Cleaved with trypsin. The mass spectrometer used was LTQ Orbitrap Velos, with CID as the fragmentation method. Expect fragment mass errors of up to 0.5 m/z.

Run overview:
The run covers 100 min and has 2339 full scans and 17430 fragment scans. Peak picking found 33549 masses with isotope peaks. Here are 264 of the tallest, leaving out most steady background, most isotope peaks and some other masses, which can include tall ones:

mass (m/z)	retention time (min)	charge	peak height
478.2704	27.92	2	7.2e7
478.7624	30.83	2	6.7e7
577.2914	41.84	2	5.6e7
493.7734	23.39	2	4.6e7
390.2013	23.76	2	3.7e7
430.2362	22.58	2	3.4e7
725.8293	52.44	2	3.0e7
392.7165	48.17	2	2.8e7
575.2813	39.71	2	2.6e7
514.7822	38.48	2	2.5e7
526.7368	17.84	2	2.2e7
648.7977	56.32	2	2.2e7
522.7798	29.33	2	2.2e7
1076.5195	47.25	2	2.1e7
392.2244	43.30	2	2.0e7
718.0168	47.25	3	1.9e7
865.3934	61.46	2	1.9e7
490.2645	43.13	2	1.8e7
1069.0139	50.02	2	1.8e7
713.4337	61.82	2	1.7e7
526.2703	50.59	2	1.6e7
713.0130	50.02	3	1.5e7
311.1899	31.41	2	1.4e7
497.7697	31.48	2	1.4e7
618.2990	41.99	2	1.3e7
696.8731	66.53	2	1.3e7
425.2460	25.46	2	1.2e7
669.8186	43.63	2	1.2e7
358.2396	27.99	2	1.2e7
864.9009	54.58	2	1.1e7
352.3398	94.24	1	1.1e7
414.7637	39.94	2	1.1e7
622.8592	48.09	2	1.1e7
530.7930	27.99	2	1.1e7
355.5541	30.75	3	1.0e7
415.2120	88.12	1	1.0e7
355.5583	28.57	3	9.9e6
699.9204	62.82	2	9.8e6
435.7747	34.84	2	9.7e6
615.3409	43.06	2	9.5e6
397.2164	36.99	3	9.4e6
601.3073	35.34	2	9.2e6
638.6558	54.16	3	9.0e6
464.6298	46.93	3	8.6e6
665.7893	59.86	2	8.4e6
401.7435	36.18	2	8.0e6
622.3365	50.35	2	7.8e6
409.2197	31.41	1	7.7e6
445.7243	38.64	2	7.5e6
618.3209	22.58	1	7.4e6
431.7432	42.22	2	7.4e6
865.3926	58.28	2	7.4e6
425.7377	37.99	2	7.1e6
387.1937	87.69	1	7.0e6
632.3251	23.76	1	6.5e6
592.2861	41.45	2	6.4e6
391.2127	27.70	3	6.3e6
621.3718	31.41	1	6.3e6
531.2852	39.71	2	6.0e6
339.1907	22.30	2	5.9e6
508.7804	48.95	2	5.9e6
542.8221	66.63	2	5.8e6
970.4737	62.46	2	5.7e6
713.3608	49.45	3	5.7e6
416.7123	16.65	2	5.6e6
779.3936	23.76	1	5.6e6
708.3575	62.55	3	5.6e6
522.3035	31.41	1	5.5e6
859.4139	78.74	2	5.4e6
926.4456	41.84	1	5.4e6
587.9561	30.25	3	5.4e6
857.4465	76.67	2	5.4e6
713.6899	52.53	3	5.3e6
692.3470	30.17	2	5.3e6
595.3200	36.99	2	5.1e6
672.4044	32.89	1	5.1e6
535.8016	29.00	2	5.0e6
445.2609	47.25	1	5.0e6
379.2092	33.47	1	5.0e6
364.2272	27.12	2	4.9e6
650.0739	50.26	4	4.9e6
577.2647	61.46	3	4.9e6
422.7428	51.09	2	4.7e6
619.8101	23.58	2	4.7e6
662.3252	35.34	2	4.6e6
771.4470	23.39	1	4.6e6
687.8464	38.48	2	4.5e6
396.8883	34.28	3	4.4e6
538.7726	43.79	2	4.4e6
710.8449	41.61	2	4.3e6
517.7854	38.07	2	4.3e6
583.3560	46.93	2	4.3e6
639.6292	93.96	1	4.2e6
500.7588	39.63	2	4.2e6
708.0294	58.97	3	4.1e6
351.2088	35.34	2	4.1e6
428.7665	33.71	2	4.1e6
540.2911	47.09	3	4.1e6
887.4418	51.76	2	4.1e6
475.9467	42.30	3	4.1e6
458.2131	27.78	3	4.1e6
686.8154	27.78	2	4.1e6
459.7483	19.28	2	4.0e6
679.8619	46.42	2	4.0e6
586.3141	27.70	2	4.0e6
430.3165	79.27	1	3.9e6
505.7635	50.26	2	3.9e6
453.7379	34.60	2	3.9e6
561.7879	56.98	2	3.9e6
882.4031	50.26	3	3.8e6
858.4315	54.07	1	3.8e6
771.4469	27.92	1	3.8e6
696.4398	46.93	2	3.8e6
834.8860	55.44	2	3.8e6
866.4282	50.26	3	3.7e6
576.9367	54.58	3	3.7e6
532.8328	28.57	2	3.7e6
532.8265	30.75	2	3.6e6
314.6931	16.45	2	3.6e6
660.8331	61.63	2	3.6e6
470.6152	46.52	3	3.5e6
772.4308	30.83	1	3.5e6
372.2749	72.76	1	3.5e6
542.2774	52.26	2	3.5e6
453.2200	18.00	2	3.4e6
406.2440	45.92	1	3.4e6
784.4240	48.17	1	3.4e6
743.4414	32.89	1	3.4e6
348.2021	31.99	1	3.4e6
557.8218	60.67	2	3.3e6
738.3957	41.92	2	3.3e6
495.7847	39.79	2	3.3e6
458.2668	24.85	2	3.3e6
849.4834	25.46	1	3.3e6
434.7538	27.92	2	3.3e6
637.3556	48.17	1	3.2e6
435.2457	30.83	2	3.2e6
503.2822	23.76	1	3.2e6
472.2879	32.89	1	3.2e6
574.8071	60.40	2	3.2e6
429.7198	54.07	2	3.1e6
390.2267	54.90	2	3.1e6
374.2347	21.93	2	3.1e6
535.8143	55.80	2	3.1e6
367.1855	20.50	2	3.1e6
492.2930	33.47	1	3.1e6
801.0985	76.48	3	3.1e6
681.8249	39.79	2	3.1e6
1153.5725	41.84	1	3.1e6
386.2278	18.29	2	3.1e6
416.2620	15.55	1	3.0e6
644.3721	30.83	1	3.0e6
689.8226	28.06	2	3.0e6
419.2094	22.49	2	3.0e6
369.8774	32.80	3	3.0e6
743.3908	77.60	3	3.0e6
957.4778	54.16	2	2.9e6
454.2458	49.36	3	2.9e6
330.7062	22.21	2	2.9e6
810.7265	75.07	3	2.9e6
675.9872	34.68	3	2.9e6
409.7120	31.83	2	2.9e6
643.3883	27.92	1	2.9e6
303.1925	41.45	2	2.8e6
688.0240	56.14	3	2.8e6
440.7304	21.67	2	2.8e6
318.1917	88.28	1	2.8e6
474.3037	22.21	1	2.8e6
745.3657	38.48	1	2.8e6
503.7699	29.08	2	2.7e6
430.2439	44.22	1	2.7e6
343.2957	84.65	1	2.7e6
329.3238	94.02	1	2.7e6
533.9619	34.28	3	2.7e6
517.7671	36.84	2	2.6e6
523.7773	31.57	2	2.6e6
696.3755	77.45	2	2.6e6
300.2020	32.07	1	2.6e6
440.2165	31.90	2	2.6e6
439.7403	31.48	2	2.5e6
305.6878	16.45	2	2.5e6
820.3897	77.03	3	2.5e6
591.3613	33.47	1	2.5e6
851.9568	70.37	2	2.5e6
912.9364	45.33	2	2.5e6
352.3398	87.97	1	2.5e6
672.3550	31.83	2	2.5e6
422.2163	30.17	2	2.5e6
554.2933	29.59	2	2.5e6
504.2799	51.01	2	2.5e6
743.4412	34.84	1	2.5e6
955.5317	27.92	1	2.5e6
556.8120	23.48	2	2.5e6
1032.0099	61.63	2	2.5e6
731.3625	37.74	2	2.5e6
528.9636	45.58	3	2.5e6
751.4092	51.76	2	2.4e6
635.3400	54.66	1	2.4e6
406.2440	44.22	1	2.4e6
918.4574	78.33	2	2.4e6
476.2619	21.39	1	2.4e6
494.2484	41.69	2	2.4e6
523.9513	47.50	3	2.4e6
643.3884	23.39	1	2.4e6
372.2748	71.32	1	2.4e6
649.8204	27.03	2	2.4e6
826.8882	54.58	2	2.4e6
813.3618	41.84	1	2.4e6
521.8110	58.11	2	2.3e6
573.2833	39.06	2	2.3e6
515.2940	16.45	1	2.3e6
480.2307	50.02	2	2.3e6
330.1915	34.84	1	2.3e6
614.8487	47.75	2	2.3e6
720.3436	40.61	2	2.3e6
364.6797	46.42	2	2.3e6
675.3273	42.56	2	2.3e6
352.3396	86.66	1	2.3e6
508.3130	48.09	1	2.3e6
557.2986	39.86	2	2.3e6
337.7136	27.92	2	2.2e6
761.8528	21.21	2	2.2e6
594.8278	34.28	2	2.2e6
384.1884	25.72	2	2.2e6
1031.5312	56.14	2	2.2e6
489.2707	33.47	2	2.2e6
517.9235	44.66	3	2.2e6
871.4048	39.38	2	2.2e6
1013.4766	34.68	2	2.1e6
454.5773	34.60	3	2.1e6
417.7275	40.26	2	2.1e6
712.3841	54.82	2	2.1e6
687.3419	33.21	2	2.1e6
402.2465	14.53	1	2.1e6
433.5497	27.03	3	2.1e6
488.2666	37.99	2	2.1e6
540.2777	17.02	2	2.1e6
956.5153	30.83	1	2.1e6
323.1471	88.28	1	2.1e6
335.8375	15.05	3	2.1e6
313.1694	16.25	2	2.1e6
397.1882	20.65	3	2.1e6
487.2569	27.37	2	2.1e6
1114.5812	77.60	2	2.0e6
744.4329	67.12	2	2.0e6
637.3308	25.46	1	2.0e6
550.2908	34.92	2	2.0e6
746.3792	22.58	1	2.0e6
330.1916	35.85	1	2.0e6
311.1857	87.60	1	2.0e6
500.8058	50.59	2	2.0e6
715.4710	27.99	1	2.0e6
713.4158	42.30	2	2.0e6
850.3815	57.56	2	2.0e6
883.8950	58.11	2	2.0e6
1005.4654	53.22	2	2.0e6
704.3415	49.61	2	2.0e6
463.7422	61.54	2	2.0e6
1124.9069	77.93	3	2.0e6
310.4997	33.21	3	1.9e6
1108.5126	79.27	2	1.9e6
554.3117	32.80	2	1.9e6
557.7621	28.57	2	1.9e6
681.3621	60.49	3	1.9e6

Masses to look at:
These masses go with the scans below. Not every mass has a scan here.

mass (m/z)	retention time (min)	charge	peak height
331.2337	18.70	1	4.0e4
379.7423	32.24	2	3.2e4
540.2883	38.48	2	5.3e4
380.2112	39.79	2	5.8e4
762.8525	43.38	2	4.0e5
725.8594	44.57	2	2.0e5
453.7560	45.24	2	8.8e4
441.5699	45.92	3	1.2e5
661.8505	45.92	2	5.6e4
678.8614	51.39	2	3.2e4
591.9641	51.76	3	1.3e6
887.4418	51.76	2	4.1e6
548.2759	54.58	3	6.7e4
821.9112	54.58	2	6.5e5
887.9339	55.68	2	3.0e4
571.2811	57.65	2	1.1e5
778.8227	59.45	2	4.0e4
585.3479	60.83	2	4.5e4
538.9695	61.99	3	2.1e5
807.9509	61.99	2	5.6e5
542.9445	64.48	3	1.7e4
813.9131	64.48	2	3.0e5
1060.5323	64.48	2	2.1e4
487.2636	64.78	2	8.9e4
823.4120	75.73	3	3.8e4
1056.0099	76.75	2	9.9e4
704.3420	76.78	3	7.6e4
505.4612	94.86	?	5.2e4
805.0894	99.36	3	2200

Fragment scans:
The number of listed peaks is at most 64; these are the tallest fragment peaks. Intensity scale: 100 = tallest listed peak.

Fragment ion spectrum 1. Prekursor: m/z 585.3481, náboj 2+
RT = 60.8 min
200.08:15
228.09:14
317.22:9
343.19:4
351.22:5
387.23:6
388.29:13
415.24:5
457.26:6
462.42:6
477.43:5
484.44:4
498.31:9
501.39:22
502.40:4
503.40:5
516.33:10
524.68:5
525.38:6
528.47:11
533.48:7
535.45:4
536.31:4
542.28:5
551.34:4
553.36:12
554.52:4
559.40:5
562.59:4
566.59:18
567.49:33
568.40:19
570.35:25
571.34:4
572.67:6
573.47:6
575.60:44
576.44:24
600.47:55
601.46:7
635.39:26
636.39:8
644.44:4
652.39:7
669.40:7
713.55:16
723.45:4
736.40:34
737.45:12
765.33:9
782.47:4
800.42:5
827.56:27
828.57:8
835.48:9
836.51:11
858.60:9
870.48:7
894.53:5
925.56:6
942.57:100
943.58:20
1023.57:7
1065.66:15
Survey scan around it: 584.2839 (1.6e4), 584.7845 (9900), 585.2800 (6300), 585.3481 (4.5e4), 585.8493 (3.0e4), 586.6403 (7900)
Marked peaks: 317.22 y(3) +GIK, 388.29 y(4) +A, 501.39 y(5) +L, 600.47 y(6) +V, 713.55 y(7) +I, 827.56 y(8) +N, 942.57 y(9) +D, 528.47 y(10)²⁺ +L, 228.09 b(2) +NL, 343.19 b(3) +D, 457.26 b(4) +N, 570.35 b(5) +I, 669.40 b(6) +V, 782.47 b(7) +L, 1023.57 b(10) +AGI, 484.44 y(5)-NH3, 925.56 y(9)-NH3, 553.36 b(5)-NH3, 652.39 b(6)-NH3, 835.48 b(8)-H2O, 836.51 b(8)-NH3, 200.08 a(2), 542.28 a(5), 502.40 y(5) isotope, 554.52 b(5)-NH3 isotope, 571.34 b(5) isotope, 601.46 y(6) isotope, 828.57 y(8) isotope, 943.58 y(9) isotope
Top candidate: NLDNIVLAGIK
Match confidence: 0.99

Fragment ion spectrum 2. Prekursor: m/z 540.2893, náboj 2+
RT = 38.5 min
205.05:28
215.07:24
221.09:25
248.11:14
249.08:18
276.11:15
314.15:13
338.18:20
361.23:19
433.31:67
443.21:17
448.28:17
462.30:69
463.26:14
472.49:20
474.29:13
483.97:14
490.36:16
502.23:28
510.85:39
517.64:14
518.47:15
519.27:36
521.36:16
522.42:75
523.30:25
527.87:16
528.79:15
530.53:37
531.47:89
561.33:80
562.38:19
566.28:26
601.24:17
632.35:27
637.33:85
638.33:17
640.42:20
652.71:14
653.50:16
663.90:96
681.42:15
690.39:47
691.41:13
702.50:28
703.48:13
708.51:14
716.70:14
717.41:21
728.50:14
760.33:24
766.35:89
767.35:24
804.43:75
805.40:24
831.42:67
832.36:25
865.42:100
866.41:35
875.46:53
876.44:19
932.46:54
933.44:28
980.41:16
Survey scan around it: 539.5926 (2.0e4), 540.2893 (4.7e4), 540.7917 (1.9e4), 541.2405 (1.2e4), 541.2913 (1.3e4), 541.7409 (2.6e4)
Marked peaks: 361.23 y(3) +LTK, 462.30 y(4) +T, 561.33 y(5) +V, 690.39 y(6) +E, 804.43 y(7) +N, 875.46 y(8) +A, 932.46 y(9) +G, 205.05 b(2) +FG, 276.11 b(3) +A, 519.27 b(5) +NE, 502.23 b(5)-NH3, 601.24 b(6)-NH3, 248.11 y(2) or a(3), 531.47 p-H2O²⁺, 463.26 y(4) isotope, 562.38 y(5) isotope, 691.41 y(6) isotope, 805.40 y(7) isotope, 876.44 y(8) isotope
Top candidate: FGANEVTLTK
Match confidence: 0.99

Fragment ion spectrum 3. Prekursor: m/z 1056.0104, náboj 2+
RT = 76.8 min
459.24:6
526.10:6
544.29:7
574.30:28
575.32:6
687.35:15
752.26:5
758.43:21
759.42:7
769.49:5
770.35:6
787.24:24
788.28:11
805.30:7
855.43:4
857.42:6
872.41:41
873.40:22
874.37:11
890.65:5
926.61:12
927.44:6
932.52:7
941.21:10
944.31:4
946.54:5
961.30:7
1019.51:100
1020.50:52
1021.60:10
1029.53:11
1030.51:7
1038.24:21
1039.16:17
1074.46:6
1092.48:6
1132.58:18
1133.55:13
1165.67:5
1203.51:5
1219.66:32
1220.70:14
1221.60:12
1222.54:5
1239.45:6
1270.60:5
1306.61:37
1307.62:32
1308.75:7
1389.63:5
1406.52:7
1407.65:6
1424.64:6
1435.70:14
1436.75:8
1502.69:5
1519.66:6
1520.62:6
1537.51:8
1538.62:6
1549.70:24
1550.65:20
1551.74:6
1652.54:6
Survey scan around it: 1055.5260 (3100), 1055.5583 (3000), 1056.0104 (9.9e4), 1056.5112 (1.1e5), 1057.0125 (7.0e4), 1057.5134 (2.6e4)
Marked peaks: 459.24 y(4), 574.30 y(5) +D, 687.35 y(6) +I, 758.43 y(7) +A, 872.41 y(8) +N, 1019.51 y(9) +F, 1132.58 y(10) +I, 1219.66 y(11) +S, 1306.61 y(12) +S, 1435.70 y(13) +E, 1549.70 y(14) +N, 941.21 y(17)²⁺ +TTE, 805.30 b(7), 1092.48 b(10) +SSI, 1239.45 b(11) +F, 1424.64 b(13) +NA, 1537.51 b(14) +I, 1652.54 b(15) +D, 855.43 y(8)-NH3, 544.29 b(5)-H2O, 787.24 b(7)-H2O, 961.30 b(9)-H2O, 1074.46 b(10)-H2O, 1406.52 b(13)-H2O, 1519.66 b(14)-H2O, 575.32 y(5) isotope, 759.42 y(7) isotope, 873.40 y(8) isotope, 1020.50 y(9) isotope, 1133.55 y(10) isotope, 1220.70 y(11) isotope, 1307.62 y(12) isotope, 1436.75 y(13) isotope, 1538.62 b(14) isotope, 1550.65 y(14) isotope
Top candidate: ETTTENESSIFNAIDQAIK
Match confidence: 0.99

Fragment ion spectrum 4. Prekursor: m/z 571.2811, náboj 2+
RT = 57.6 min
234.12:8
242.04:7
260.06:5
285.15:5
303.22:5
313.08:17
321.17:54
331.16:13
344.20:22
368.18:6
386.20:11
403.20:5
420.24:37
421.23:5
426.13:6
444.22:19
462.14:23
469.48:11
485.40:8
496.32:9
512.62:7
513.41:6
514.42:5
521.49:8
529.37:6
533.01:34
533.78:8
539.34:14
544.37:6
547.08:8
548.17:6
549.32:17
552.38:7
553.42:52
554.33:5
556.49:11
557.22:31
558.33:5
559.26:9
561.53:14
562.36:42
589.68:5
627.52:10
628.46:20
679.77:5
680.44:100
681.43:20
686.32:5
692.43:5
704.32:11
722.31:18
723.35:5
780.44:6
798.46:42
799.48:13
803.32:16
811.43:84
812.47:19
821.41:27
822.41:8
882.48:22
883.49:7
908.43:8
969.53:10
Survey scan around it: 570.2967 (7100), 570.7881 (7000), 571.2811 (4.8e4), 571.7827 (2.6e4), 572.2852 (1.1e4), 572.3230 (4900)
Marked peaks: 234.12 y(2) +SK, 321.17 y(3) +S, 420.24 y(4) +V, 680.44 y(6) +LF, 811.43 y(7) +M, 882.48 y(8) +A, 969.53 y(9) +S, 485.40 y(9)²⁺, 260.06 b(3) +N[Deamidated]GS, 331.16 b(4) +A, 462.14 b(5) +M, 722.31 b(7) +LF, 821.41 b(8) +V, 908.43 b(9) +S, 403.20 y(4)-NH3, 549.32 y(5)-H2O, 242.04 b(3)-H2O, 313.08 b(4)-H2O, 444.22 b(5)-H2O, 557.22 b(6)-H2O, 704.32 b(7)-H2O, 803.32 b(8)-H2O, 562.36 p-H2O²⁺, 421.23 y(4) isotope, 681.43 y(6) isotope, 723.35 b(7) isotope, 812.47 y(7) isotope, 822.41 b(8) isotope, 883.49 y(8) isotope
Top candidate: N[Deamidated]GSAMLFVSSK
Match confidence: 0.99

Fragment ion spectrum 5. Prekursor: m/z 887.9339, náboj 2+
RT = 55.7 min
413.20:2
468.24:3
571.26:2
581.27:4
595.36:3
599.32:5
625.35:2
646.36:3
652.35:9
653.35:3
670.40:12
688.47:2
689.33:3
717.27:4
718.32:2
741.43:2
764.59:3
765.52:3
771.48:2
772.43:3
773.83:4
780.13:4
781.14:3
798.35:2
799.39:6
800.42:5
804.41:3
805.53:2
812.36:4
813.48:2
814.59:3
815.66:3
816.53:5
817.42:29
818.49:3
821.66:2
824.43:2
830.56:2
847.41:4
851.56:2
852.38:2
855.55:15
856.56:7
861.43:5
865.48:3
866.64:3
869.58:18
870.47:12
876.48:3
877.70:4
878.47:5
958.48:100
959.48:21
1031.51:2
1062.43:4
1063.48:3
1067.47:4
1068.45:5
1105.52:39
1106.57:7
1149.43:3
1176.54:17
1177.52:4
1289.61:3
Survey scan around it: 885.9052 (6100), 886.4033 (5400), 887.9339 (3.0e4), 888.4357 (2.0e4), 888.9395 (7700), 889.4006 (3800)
Marked peaks: 646.36 y(5), 717.27 y(6) +A, 804.41 y(7) +S, 861.43 y(8) +G, 958.48 y(9) +P, 1105.52 y(10) +F, 1176.54 y(11) +A, 1289.61 y(12) +L, 599.32 b(5), 670.40 b(6) +A, 817.42 b(7) +F, 468.24 b(4)-H2O, 581.27 b(5)-H2O, 652.35 b(6)-H2O, 799.39 b(7)-H2O, 571.26 a(5), 718.32 y(6) isotope, 805.53 y(7) isotope, 818.49 b(7) isotope, 959.48 y(9) isotope, 1106.57 y(10) isotope, 1177.52 y(11) isotope
Top candidate: Q[Deamidated]VQELAFPGSAQDVER
Match confidence: 0.95

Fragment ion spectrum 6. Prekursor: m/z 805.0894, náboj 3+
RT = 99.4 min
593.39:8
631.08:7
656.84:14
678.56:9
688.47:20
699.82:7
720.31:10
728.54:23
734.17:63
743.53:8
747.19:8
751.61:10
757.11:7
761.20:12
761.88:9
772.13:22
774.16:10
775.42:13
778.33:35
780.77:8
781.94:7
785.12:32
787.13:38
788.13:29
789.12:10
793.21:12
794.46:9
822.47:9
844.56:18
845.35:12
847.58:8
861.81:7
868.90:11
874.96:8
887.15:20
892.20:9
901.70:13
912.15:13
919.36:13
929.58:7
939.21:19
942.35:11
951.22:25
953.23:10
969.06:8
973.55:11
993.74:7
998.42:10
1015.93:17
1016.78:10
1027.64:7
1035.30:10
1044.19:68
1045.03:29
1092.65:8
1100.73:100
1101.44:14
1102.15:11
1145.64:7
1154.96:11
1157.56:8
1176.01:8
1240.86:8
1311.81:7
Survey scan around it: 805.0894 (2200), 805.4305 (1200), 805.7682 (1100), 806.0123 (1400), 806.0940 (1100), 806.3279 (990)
Marked peaks: 688.47 y(6), 787.13 y(7) +V, 844.56 y(8) +G, 973.55 y(9) +E, 1101.44 y(10) +Q, 951.22 y(16)²⁺, 1015.93 y(17)²⁺ +E, 1044.19 y(18)²⁺ +G, 1100.73 y(19)²⁺ +L, 734.17 y(19)³⁺, 1157.56 y(20)²⁺ +L, 1027.64 b(9), 1311.81 b(11) +RQ, 720.31 b(12)²⁺ +Q, 785.12 b(13)²⁺ +E, 919.36 b(16)²⁺ +GVI, 969.06 b(17)²⁺ +V
Top candidate: VLLGEEEEQRQQEGVIVELSK with an M+1 precursor
Match confidence: 0.65
Close rivals: VLLGEEEEQRQ[Deamidated]QEGVIVELSK 0.10; VLLGEEEEQ[Deamidated]RQQEGVIVELSK 0.05

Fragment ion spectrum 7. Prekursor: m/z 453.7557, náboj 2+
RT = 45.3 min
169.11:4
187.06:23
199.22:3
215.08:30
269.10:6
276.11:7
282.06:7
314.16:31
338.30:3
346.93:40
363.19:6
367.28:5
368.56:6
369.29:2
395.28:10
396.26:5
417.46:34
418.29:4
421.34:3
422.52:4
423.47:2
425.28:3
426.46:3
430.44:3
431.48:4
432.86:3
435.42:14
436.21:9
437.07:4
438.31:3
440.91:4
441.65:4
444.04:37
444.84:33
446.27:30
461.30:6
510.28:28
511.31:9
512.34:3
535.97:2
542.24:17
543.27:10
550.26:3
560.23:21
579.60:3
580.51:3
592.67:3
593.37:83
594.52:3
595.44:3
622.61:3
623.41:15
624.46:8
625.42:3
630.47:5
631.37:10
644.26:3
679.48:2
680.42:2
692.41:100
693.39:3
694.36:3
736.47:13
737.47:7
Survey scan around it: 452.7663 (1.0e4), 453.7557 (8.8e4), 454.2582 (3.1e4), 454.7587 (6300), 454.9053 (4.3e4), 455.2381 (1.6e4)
Marked peaks: 276.11 y(2) +TR, 446.27 y(4) +VA, 593.37 y(5) +F, 692.41 y(6) +V, 346.93 y(6)²⁺, 215.08 b(2) +DV, 314.16 b(3) +V, 461.30 b(4) +F, 560.23 b(5) +V, 631.37 b(6) +A, 542.24 b(5)-H2O, 187.06 a(2), 594.52 y(5) isotope, 693.39 y(6) isotope
Top candidate: DVVFVATR
Match confidence: 0.99

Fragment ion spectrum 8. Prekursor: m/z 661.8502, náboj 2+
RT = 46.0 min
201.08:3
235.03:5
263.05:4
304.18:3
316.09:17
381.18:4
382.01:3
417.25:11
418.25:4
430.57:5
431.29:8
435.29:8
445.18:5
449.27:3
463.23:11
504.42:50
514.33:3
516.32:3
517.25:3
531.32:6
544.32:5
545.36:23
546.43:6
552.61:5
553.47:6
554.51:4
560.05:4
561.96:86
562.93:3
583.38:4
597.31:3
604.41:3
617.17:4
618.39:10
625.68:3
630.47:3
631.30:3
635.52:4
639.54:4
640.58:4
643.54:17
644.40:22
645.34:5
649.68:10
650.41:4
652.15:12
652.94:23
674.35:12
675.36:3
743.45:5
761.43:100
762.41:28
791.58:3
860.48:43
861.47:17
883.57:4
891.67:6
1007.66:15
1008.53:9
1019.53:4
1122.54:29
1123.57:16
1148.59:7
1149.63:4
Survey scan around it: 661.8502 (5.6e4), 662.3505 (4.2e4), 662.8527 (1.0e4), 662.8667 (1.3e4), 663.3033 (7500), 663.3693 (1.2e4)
Marked peaks: 304.18 y(2) +ER, 417.25 y(3) +L, 545.36 y(4) +K, 674.35 y(5) +E, 761.43 y(6) +S, 381.18 y(6)²⁺, 860.48 y(7) +V, 1007.66 y(8) +F, 504.42 y(8)²⁺, 1122.54 y(9) +D, 561.96 y(9)²⁺, 618.39 y(10)²⁺ +I, 201.08 b(2) +SI, 316.09 b(3) +D, 463.23 b(4) +F, 1019.53 b(9), 1148.59 b(10) +E, 743.45 y(6)-H2O, 445.18 b(4)-H2O, 544.32 b(5)-H2O, 435.29 a(4), 652.94 p-H2O²⁺, 418.25 y(3) isotope, 546.43 y(4) isotope, 675.36 y(5) isotope, 762.41 y(6) isotope, 861.47 y(7) isotope, 1008.53 y(8) isotope, 1123.57 y(9) isotope, 1149.63 b(10) isotope
Top candidate: SIDFVSEKLER
Match confidence: 0.99

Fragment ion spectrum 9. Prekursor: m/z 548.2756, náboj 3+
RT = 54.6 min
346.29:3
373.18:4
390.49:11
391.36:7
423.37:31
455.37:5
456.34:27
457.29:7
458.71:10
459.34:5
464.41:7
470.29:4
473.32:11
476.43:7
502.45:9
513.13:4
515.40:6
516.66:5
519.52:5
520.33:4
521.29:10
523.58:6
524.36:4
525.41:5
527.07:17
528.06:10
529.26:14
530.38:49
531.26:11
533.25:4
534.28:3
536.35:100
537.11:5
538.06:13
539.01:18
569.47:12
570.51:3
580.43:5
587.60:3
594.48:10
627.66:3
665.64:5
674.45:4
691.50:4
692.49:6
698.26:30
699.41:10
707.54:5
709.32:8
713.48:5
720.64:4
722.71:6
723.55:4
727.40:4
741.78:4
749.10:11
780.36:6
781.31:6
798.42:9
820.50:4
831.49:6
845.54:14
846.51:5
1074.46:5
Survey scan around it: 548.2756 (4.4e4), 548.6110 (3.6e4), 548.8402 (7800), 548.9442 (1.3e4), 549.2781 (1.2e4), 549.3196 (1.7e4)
Marked peaks: 456.34 y(4), 569.47 y(5) +I, 845.54 y(7) +M[Oxidation]E, 423.37 y(7)²⁺, 458.71 y(8)²⁺ +A, 502.45 y(9)²⁺ +S, 727.40 b(6), 798.42 b(7) +A, 473.32 b(8)²⁺ +M[Oxidation], 1074.46 b(9) +E, 538.06 b(9)²⁺, 594.48 b(10)²⁺ +I, 373.18 b(3)-NH3, 536.35 b(4)-NH3, 709.32 b(6)-H2O, 780.36 b(7)-H2O, 749.10 b(13)²⁺ or y(13)-H2O²⁺, 457.29 y(4) isotope, 570.51 y(5) isotope, 846.51 y(7) isotope
Top candidate: QFNYSSAM[Oxidation]EIPVLK
Match confidence: 0.99

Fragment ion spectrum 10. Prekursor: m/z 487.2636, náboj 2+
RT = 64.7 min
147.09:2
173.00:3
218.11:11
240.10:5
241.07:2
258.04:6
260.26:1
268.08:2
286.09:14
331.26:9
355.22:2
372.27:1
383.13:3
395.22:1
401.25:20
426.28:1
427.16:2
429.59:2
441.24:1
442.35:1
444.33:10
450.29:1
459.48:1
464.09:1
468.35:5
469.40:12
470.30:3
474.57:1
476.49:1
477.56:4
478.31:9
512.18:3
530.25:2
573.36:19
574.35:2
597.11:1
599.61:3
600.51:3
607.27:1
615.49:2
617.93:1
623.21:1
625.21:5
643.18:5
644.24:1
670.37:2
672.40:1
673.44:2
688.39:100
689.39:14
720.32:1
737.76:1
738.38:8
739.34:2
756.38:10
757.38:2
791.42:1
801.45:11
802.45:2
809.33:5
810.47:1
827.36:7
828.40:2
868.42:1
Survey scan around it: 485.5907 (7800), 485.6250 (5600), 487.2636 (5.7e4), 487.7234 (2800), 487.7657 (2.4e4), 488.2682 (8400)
Marked peaks: 147.09 y(1) +K, 218.11 y(2) +A, 331.26 y(3) +L, 444.33 y(4) +L, 573.36 y(5) +E, 688.39 y(6) +D, 801.45 y(7) +L, 173.00 b(2) +DG, 286.09 b(3) +L, 530.25 b(5) +DE, 643.18 b(6) +L, 756.38 b(7) +L, 827.36 b(8) +A, 670.37 y(6)-H2O, 268.08 b(3)-H2O, 383.13 b(4)-H2O, 512.18 b(5)-H2O, 625.21 b(6)-H2O, 738.38 b(7)-H2O, 809.33 b(8)-H2O, 258.04 a(3), 401.25 b(4) or y(7)²⁺, 478.31 p-H2O²⁺, 574.35 y(5) isotope, 644.24 b(6) isotope, 689.39 y(6) isotope, 739.34 b(7)-H2O isotope, 757.38 b(7) isotope, 802.45 y(7) isotope, 810.47 b(8)-H2O isotope, 828.40 b(8) isotope
Top candidate: DGLDELLAK
Match confidence: 0.99

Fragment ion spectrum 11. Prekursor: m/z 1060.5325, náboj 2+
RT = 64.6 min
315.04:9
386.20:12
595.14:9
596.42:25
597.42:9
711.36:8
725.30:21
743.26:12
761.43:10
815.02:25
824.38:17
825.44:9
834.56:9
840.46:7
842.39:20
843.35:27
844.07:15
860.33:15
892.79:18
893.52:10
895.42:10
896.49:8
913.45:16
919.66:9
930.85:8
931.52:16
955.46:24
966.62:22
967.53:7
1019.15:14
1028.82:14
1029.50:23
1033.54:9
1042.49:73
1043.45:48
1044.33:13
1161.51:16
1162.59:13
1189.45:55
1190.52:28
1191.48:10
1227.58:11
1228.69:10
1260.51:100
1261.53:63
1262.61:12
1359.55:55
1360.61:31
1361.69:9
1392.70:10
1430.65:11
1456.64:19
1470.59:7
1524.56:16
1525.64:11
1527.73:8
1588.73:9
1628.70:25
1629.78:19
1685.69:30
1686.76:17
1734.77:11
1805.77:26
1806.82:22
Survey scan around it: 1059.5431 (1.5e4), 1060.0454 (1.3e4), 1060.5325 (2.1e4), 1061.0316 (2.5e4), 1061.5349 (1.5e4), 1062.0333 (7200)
Marked peaks: 315.04 y(3) +PAK, 386.20 y(4) +A, 596.42 y(6) +PI, 711.36 y(7) +D, 840.46 y(8) +E, 955.46 y(9) +D, 1042.49 y(10) +S, 1189.45 y(11) +F, 595.14 y(11)²⁺, 1260.51 y(12) +A, 1359.55 y(13) +V, 1430.65 y(14) +A, 1628.70 y(16) +PT, 815.02 y(16)²⁺, 1685.69 y(17) +G, 892.79 y(18)²⁺ +V, 966.62 y(19)²⁺ +F, 761.43 b(8), 860.33 b(9) +V, 931.52 b(10) +A, 1524.56 b(15), 1734.77 b(17) +PI, 1805.77 b(18) +A, 743.26 b(8)-H2O, 842.39 b(9)-H2O, 913.45 b(10)-H2O, 843.35 y(17)²⁺ or b(9)-NH3, 597.42 y(6) isotope, 1043.45 y(10) isotope, 1190.52 y(11) isotope, 1261.53 y(12) isotope, 1360.61 y(13) isotope, 1525.64 b(15) isotope, 1629.78 y(16) isotope, 1686.76 y(17) isotope, 1806.82 b(18) isotope
Top candidate: STFVGPTAVAFSDEDPIAPAK
Match confidence: 0.99

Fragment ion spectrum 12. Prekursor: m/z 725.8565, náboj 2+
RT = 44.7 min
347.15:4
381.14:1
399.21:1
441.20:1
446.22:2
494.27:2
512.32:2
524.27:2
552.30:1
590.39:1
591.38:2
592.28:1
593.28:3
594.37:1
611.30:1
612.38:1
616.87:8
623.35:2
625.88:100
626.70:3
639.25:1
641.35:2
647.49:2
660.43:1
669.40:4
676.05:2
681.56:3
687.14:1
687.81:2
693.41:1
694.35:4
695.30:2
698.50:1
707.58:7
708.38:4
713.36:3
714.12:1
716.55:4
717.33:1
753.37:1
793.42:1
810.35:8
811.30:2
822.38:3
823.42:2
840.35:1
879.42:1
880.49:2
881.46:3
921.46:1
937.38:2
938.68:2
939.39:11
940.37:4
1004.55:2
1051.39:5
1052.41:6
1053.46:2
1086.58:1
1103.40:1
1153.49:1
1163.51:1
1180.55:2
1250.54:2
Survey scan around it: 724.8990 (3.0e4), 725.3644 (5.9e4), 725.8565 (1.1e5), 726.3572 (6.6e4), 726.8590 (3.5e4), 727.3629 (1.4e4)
Marked peaks: 810.35 y(7), 939.39 y(8) +E, 1052.41 y(9) +I, 1250.54 y(11) +PT, 625.88 y(11)²⁺, 669.40 y(12)²⁺ +S, 512.32 b(5), 641.35 b(6) +E, 494.27 b(5)-H2O, 623.35 b(6)-H2O, 811.30 y(7) isotope, 940.37 y(8) isotope, 1053.46 y(9) isotope
Top candidate: LSPTIEGNDFETK
Match confidence: 0.99

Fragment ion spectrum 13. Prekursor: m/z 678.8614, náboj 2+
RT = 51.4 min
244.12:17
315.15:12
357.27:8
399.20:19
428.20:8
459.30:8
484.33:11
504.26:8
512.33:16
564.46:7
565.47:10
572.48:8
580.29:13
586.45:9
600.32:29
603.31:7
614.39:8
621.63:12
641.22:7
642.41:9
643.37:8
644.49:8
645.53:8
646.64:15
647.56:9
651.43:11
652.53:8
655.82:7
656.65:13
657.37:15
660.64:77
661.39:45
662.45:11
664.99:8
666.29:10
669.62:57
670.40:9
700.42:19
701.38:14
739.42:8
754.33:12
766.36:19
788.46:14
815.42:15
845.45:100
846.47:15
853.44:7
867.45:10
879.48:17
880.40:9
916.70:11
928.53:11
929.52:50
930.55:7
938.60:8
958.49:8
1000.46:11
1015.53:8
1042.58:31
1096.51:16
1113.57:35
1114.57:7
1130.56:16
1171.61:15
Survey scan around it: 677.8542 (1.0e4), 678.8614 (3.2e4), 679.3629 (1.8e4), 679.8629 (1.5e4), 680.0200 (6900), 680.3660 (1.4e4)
Marked peaks: 244.12 y(2) +PK, 357.27 y(3) +I, 504.26 y(4) +F, 603.31 y(5) +V, 700.42 y(6) +P, 815.42 y(7) +D, 929.52 y(8) +N, 1042.58 y(9) +I, 1171.61 y(10) +E, 586.45 y(10)²⁺, 315.15 b(3) +NAE, 428.20 b(4) +I, 657.37 b(6) +ND, 754.33 b(7) +P, 853.44 b(8) +V, 1000.46 b(9) +F, 1113.57 b(10) +I, 1096.51 b(10)-NH3, 669.62 p-H2O²⁺, 930.55 y(8) isotope, 1114.57 b(10) isotope
Top candidate: NAEINDPVFIPK
Match confidence: 0.99

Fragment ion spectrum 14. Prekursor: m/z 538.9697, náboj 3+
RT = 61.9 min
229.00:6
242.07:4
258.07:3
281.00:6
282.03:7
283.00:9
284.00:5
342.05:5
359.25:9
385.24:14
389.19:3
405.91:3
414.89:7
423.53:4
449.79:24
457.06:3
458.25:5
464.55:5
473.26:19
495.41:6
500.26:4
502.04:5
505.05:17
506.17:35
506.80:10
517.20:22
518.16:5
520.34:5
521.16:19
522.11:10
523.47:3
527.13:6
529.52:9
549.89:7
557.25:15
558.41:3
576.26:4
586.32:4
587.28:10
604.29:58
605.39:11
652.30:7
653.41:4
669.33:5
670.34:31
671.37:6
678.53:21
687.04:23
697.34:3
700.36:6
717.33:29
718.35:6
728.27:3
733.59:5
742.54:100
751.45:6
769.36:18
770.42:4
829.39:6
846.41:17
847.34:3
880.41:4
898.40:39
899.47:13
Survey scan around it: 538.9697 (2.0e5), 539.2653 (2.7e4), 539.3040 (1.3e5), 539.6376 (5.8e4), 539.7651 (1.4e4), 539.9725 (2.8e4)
Marked peaks: 389.19 y(3) +EQI, 517.20 y(4) +K, 604.29 y(5) +S, 717.33 y(6) +I, 359.25 y(6)²⁺, 846.41 y(7) +E, 473.26 y(8)²⁺ +V, 458.25 b(4), 557.25 b(5) +V, 670.34 b(6) +I, 769.36 b(7) +V, 385.24 b(7)²⁺, 898.40 b(8) +E, 449.79 b(8)²⁺, 506.17 b(9)²⁺ +I, 742.54 b(13)²⁺, 500.26 y(4)-NH3, 587.28 y(5)-NH3, 700.36 y(6)-NH3, 652.30 b(6)-H2O, 880.41 b(8)-H2O, 678.53 b(12)²⁺ or y(12)-H2O²⁺, 518.16 y(4) isotope, 558.41 b(5) isotope, 605.39 y(5) isotope, 671.37 b(6) isotope, 718.35 y(6) isotope, 770.42 b(7) isotope, 847.34 y(7) isotope, 899.47 b(8) isotope
Top candidate: LQESVIVEISKEQI
Match confidence: 0.99

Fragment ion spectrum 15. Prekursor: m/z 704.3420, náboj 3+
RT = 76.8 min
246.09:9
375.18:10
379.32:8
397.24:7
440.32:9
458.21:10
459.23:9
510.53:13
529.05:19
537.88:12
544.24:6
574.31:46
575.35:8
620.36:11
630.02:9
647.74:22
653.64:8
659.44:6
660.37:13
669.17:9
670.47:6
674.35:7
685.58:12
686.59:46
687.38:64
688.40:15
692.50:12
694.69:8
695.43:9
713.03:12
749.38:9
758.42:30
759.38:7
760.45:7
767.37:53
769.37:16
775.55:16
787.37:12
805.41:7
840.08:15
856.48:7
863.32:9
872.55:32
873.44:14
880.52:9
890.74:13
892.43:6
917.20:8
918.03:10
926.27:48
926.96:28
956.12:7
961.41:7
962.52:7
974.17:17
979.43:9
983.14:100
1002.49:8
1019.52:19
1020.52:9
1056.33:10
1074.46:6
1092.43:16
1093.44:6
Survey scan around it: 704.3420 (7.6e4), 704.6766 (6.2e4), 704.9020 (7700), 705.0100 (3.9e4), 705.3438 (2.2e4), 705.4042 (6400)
Same neutral mass as scan 3, at another charge and at about the same time. Shared peaks include that scan's b(7), b(10), y(4), y(5), y(6), y(7), y(8) and y(9).
Marked peaks: 459.23 y(4), 574.31 y(5) +D, 687.38 y(6) +I, 758.42 y(7) +A, 872.55 y(8) +N, 1019.52 y(9) +F, 510.53 y(9)²⁺, 775.55 y(14)²⁺, 840.08 y(15)²⁺ +E, 805.41 b(7), 892.43 b(8) +S, 979.43 b(9) +S, 1092.43 b(10) +I, 620.36 b(11)²⁺ +F, 713.03 b(13)²⁺ +NA, 769.37 b(14)²⁺ +I, 926.27 b(17)²⁺ +DQA, 983.14 b(18)²⁺ +I, 1002.49 y(9)-NH3, 544.24 b(5)-H2O, 787.37 b(7)-H2O, 961.41 b(9)-H2O, 1074.46 b(10)-H2O, 537.88 b(10)-H2O²⁺, 974.17 b(18)-H2O²⁺, 890.74 y(16)²⁺ or b(16)²⁺, 575.35 y(5) isotope, 688.40 y(6) isotope, 759.38 y(7) isotope, 873.44 y(8) isotope, 1020.52 y(9) isotope, 1093.44 b(10) isotope
Top candidate: ETTTENESSIFNAIDQAIK
Match confidence: 0.99

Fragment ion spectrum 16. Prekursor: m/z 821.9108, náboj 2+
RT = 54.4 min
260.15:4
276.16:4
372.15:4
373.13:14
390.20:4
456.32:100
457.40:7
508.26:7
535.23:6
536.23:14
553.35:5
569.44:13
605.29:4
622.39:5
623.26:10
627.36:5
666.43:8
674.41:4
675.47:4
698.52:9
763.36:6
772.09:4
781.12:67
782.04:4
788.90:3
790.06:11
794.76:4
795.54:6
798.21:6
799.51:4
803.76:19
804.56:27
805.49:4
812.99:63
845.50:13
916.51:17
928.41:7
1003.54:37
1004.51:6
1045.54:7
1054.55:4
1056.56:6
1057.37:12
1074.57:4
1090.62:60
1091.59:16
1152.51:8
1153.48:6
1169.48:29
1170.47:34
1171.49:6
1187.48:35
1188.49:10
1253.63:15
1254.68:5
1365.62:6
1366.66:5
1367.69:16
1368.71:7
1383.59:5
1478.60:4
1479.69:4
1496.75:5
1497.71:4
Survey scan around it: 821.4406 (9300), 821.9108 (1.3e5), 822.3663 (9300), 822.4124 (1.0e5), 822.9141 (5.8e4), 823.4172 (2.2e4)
Same neutral mass as scan 9, at another charge and at about the same time. Shared peaks include that scan's b(7), b(9), y(4), y(5) and y(7).
Marked peaks: 260.15 y(2) +LK, 456.32 y(4) +PV, 569.44 y(5) +I, 698.52 y(6) +E, 845.50 y(7) +M[Oxidation], 916.51 y(8) +A, 1003.54 y(9) +S, 1090.62 y(10) +S, 1253.63 y(11) +Y, 627.36 y(11)²⁺, 1367.69 y(12) +N, 276.16 b(2) +QF, 390.20 b(3) +N, 553.35 b(4) +Y, 798.21 b(7) +SSA, 1074.57 b(9) +M[Oxidation]E, 1187.48 b(10) +I, 1383.59 b(12) +PV, 372.15 b(3)-H2O, 373.13 b(3)-NH3, 535.23 b(4)-H2O, 536.23 b(4)-NH3, 622.39 b(5)-H2O, 623.26 b(5)-NH3, 928.41 b(8)-NH3, 1056.56 b(9)-H2O, 1057.37 b(9)-NH3, 1169.48 b(10)-H2O, 1170.47 b(10)-NH3, 1365.62 b(12)-H2O, 1478.60 b(13)-H2O, 1479.69 b(13)-NH3, 812.99 p-H2O²⁺, 457.40 y(4) isotope, 1004.51 y(9) isotope, 1091.59 y(10) isotope, 1171.49 b(10)-NH3 isotope, 1188.49 b(10) isotope, 1254.68 y(11) isotope, 1368.71 y(12) isotope
Top candidate: QFNYSSAM[Oxidation]EIPVLK
Match confidence: 0.98

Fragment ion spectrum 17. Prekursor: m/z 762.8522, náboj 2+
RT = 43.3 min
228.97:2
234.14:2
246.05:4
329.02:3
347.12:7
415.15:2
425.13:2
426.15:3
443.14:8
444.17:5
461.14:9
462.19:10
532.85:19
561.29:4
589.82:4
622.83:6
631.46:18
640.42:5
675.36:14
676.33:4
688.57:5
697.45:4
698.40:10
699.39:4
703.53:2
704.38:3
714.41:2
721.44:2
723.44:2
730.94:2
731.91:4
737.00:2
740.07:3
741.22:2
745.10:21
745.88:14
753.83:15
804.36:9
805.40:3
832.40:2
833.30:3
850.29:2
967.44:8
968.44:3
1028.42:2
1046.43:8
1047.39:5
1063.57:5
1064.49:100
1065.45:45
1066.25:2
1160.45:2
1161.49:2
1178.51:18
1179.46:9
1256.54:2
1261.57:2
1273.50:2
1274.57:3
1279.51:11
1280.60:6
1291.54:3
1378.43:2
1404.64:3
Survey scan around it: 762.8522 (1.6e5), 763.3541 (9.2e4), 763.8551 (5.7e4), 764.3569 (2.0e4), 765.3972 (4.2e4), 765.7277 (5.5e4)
Marked peaks: 234.14 y(2) +SK, 462.19 y(4) +DL, 561.29 y(5) +V, 675.36 y(6) +N, 804.36 y(7) +E, 967.44 y(8) +Y, 1064.49 y(9) +P, 532.85 y(9)²⁺, 1178.51 y(10) +N, 589.82 y(10)²⁺, 1279.51 y(11) +T, 640.42 y(11)²⁺, 697.45 y(12)²⁺ +N, 246.05 b(2) +MN, 461.14 b(4) +TN, 850.29 b(7) +PYE, 1291.54 b(11), 1378.43 b(12) +S, 1261.57 y(11)-H2O, 631.46 y(11)-H2O²⁺, 228.97 b(2)-NH3, 329.02 b(3)-H2O, 443.14 b(4)-H2O, 704.38 b(6)-NH3, 832.40 b(7)-H2O, 833.30 b(7)-NH3, 1046.43 b(9)-NH3, 1273.50 b(11)-H2O, 1274.57 b(11)-NH3, 753.83 p-H2O²⁺, 676.33 y(6) isotope, 805.40 y(7) isotope, 968.44 y(8) isotope, 1065.45 y(9) isotope, 1179.46 y(10) isotope, 1280.60 y(11) isotope
Top candidate: MNTNPYENVDLSK
Match confidence: 0.99

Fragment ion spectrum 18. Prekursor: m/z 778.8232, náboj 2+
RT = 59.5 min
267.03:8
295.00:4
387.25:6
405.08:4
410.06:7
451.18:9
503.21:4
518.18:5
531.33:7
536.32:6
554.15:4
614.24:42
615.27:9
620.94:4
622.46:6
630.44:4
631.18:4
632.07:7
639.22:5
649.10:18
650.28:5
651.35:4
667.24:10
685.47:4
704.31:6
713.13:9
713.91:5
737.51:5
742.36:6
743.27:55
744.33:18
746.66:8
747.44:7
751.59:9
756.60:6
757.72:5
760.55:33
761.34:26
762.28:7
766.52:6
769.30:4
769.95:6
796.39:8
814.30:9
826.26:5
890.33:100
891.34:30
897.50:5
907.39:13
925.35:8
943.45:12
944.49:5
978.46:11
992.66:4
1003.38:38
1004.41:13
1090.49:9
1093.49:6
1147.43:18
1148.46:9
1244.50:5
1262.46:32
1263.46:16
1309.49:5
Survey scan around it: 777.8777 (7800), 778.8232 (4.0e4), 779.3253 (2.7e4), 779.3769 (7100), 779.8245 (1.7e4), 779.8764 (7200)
Marked peaks: 451.18 y(3) +M[Oxidation]ER, 614.24 y(4) +Y, 743.27 y(5) +E, 890.33 y(6) +F, 1003.38 y(7) +L, 1090.49 y(8) +S, 1147.43 y(9) +G, 1262.46 y(10) +D, 713.13 y(11)²⁺ +Y, 295.00 b(2) +MY, 410.06 b(3) +D, 554.15 b(5) +GS, 667.24 b(6) +L, 814.30 b(7) +F, 943.45 b(8) +E, 1244.50 y(10)-H2O, 796.39 b(7)-H2O, 925.35 b(8)-H2O, 267.03 a(2), 639.22 a(6), 769.95 p-H2O²⁺, 615.27 y(4) isotope, 744.33 y(5) isotope, 891.34 y(6) isotope, 944.49 b(8) isotope, 1004.41 y(7) isotope, 1148.46 y(9) isotope, 1263.46 y(10) isotope
Top candidate: MYDGSLFEYM[Oxidation]ER
Match confidence: 0.99

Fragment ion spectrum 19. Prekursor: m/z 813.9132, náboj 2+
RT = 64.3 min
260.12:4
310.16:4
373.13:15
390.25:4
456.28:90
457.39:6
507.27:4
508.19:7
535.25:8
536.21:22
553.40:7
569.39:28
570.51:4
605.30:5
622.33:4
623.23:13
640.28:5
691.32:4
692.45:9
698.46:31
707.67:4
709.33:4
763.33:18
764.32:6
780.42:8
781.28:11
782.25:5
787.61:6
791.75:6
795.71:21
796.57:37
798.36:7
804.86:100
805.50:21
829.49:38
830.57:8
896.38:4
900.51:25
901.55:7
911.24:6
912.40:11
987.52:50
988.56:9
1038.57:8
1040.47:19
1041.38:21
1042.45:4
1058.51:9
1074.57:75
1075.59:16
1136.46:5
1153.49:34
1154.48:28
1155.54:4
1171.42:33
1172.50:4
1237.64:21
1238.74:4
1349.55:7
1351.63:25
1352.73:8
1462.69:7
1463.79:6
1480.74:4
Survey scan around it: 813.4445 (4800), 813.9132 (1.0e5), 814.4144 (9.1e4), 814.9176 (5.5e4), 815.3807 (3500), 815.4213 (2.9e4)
Against scan 9, the neutral mass is about 15.99 Da lighter. Recurring here: that scan's b(7), y(4) and y(5). Shifted by that mass: scan 9's b(9) to 1058.51, y(7) to 829.49.
Marked peaks: 260.12 y(2) +LK, 456.28 y(4) +PV, 569.39 y(5) +I, 698.46 y(6) +E, 829.49 y(7) +M, 900.51 y(8) +A, 987.52 y(9) +S, 1074.57 y(10) +S, 1237.64 y(11) +Y, 1351.63 y(12) +N, 390.25 b(3) +QFN, 553.40 b(4) +Y, 640.28 b(5) +S, 798.36 b(7) +SA, 1058.51 b(9) +ME, 1171.42 b(10) +I, 373.13 b(3)-NH3, 535.25 b(4)-H2O, 536.21 b(4)-NH3, 622.33 b(5)-H2O, 623.23 b(5)-NH3, 709.33 b(6)-H2O, 780.42 b(7)-H2O, 781.28 b(7)-NH3, 911.24 b(8)-H2O, 912.40 b(8)-NH3, 1040.47 b(9)-H2O, 1041.38 b(9)-NH3, 1153.49 b(10)-H2O, 1349.55 b(12)-H2O, 1462.69 b(13)-H2O, 804.86 p-H2O²⁺, 457.39 y(4) isotope, 570.51 y(5) isotope, 782.25 b(7)-NH3 isotope, 830.57 y(7) isotope, 901.55 y(8) isotope, 988.56 y(9) isotope, 1042.45 b(9)-NH3 isotope, 1075.59 y(10) isotope, 1172.50 b(10) isotope, 1238.74 y(11) isotope, 1352.73 y(12) isotope
Top candidate: QFNYSSAMEIPVLK
Match confidence: 0.99

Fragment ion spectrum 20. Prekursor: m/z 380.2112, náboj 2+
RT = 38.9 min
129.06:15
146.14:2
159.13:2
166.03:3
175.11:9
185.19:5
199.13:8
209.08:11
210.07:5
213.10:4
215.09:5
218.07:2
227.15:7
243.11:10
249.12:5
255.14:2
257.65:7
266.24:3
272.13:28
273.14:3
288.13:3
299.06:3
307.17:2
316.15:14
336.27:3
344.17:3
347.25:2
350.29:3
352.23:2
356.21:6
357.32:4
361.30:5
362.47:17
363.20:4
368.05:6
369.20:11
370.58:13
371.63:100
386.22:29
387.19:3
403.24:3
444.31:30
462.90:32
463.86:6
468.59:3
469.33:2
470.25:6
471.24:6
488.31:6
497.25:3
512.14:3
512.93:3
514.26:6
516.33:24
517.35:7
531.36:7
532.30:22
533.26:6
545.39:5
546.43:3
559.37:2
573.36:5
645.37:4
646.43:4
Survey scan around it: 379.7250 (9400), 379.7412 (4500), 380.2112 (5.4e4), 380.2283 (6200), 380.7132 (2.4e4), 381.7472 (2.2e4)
Marked peaks: no ion series assigned
Top candidate: not identified

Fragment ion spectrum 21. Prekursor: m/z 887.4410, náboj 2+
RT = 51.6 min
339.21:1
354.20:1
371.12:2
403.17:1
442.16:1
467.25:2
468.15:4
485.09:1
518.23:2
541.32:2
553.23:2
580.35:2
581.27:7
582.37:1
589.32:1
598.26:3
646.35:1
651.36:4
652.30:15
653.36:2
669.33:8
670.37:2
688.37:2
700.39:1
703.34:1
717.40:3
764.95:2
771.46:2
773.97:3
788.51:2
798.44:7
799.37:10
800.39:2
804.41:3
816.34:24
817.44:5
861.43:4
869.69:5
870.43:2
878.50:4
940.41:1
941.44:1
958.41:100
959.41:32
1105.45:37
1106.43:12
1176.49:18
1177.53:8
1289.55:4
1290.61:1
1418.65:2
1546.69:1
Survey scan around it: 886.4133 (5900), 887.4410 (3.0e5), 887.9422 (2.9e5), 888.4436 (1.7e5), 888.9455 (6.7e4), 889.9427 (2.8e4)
Against scan 5, this peptide measures about 0.99 Da lighter. Recurring here: scan 5's y(5), y(6), y(7), y(8), y(9), y(10), y(11) and y(12).
Marked peaks: 403.17 y(3) +VER, 518.23 y(4) +D, 646.35 y(5) +Q, 717.40 y(6) +A, 804.41 y(7) +S, 861.43 y(8) +G, 958.41 y(9) +P, 1105.45 y(10) +F, 1176.49 y(11) +A, 1289.55 y(12) +L, 1418.65 y(13) +E, 773.97 y(14)²⁺ +Q, 598.26 b(5), 669.33 b(6) +A, 816.34 b(7) +F, 940.41 y(9)-H2O, 764.95 y(14)-H2O²⁺, 468.15 b(4)-NH3, 580.35 b(5)-H2O, 581.27 b(5)-NH3, 651.36 b(6)-H2O, 652.30 b(6)-NH3, 798.44 b(7)-H2O, 799.37 b(7)-NH3, 788.51 a(7), 878.50 p-H2O²⁺, 582.37 b(5)-NH3 isotope, 653.36 b(6)-NH3 isotope, 670.37 b(6) isotope, 800.39 b(7)-NH3 isotope, 817.44 b(7) isotope, 959.41 y(9) isotope, 1106.43 y(10) isotope, 1177.53 y(11) isotope, 1290.61 y(12) isotope
Top candidate: QVQELAFPGSAQDVER
Match confidence: 0.99

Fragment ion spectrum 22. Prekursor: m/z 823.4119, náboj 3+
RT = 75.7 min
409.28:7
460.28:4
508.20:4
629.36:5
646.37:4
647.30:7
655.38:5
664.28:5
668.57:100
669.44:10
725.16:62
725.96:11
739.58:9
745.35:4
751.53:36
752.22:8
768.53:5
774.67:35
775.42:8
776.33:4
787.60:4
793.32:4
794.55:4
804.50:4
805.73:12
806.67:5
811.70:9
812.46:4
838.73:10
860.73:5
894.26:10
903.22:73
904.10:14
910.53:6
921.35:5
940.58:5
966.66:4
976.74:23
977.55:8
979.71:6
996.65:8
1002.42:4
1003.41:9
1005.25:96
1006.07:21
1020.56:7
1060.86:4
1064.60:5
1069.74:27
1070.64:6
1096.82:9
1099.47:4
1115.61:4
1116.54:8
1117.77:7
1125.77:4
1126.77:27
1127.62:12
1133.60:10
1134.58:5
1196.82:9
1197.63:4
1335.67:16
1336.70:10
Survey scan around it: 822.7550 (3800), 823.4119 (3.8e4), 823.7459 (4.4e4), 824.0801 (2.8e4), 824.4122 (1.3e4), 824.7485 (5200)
Marked peaks: 409.28 y(3) +HPR, 508.20 y(4) +V, 655.38 y(5) +F, 768.53 y(6) +L, 940.58 y(8) +GD, 1125.77 y(10) +NA, 1335.67 y(12) +PI, 668.57 y(12)²⁺, 725.16 y(13)²⁺ +I, 774.67 y(14)²⁺ +V, 838.73 y(15)²⁺ +Q, 903.22 y(16)²⁺ +E, 976.74 y(17)²⁺ +F, 1005.25 y(18)²⁺ +G, 1069.74 y(19)²⁺ +E, 1126.77 y(20)²⁺ +N, 751.53 y(20)³⁺, 460.28 b(4), 664.28 b(6) +GF, 793.32 b(7) +E, 921.35 b(8) +Q, 1020.56 b(9) +V, 1133.60 b(10) +I, 894.26 y(16)-H2O²⁺, 647.30 b(6)-NH3, 1002.42 b(9)-H2O, 1003.41 b(9)-NH3, 1116.54 b(10)-NH3, 1134.58 b(10) isotope, 1336.70 y(12) isotope
Top candidate: SENEGFEQVIPINAGDLFVHPR
Match confidence: 0.99

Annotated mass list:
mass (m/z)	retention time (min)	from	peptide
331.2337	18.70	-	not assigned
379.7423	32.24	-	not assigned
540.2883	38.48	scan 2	FGANEVTLTK
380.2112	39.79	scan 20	not assigned
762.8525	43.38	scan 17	MNTNPYENVDLSK
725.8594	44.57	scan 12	LSPTIEGNDFETK
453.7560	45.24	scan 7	DVVFVATR
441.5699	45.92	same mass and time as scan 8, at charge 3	SIDFVSEKLER
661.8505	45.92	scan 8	SIDFVSEKLER
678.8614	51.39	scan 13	NAEINDPVFIPK
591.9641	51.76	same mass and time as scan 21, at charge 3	QVQELAFPGSAQDVER
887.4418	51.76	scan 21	QVQELAFPGSAQDVER
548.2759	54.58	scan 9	QFNYSSAM[Oxidation]EIPVLK
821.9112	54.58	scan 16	QFNYSSAM[Oxidation]EIPVLK
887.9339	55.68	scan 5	Q[Deamidated]VQELAFPGSAQDVER
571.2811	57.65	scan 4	N[Deamidated]GSAMLFVSSK
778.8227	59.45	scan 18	MYDGSLFEYM[Oxidation]ER
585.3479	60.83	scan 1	NLDNIVLAGIK
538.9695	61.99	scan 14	LQESVIVEISKEQI
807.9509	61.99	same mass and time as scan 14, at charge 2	LQESVIVEISKEQI
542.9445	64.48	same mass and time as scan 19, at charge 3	QFNYSSAMEIPVLK
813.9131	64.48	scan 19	QFNYSSAMEIPVLK
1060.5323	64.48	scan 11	STFVGPTAVAFSDEDPIAPAK
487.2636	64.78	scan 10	DGLDELLAK
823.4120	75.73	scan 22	SENEGFEQVIPINAGDLFVHPR
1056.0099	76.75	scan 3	ETTTENESSIFNAIDQAIK
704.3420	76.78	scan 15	ETTTENESSIFNAIDQAIK
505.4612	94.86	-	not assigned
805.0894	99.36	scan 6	VLLGEEEEQRQQEGVIVELSK with an M+1 precursor (modification uncertain)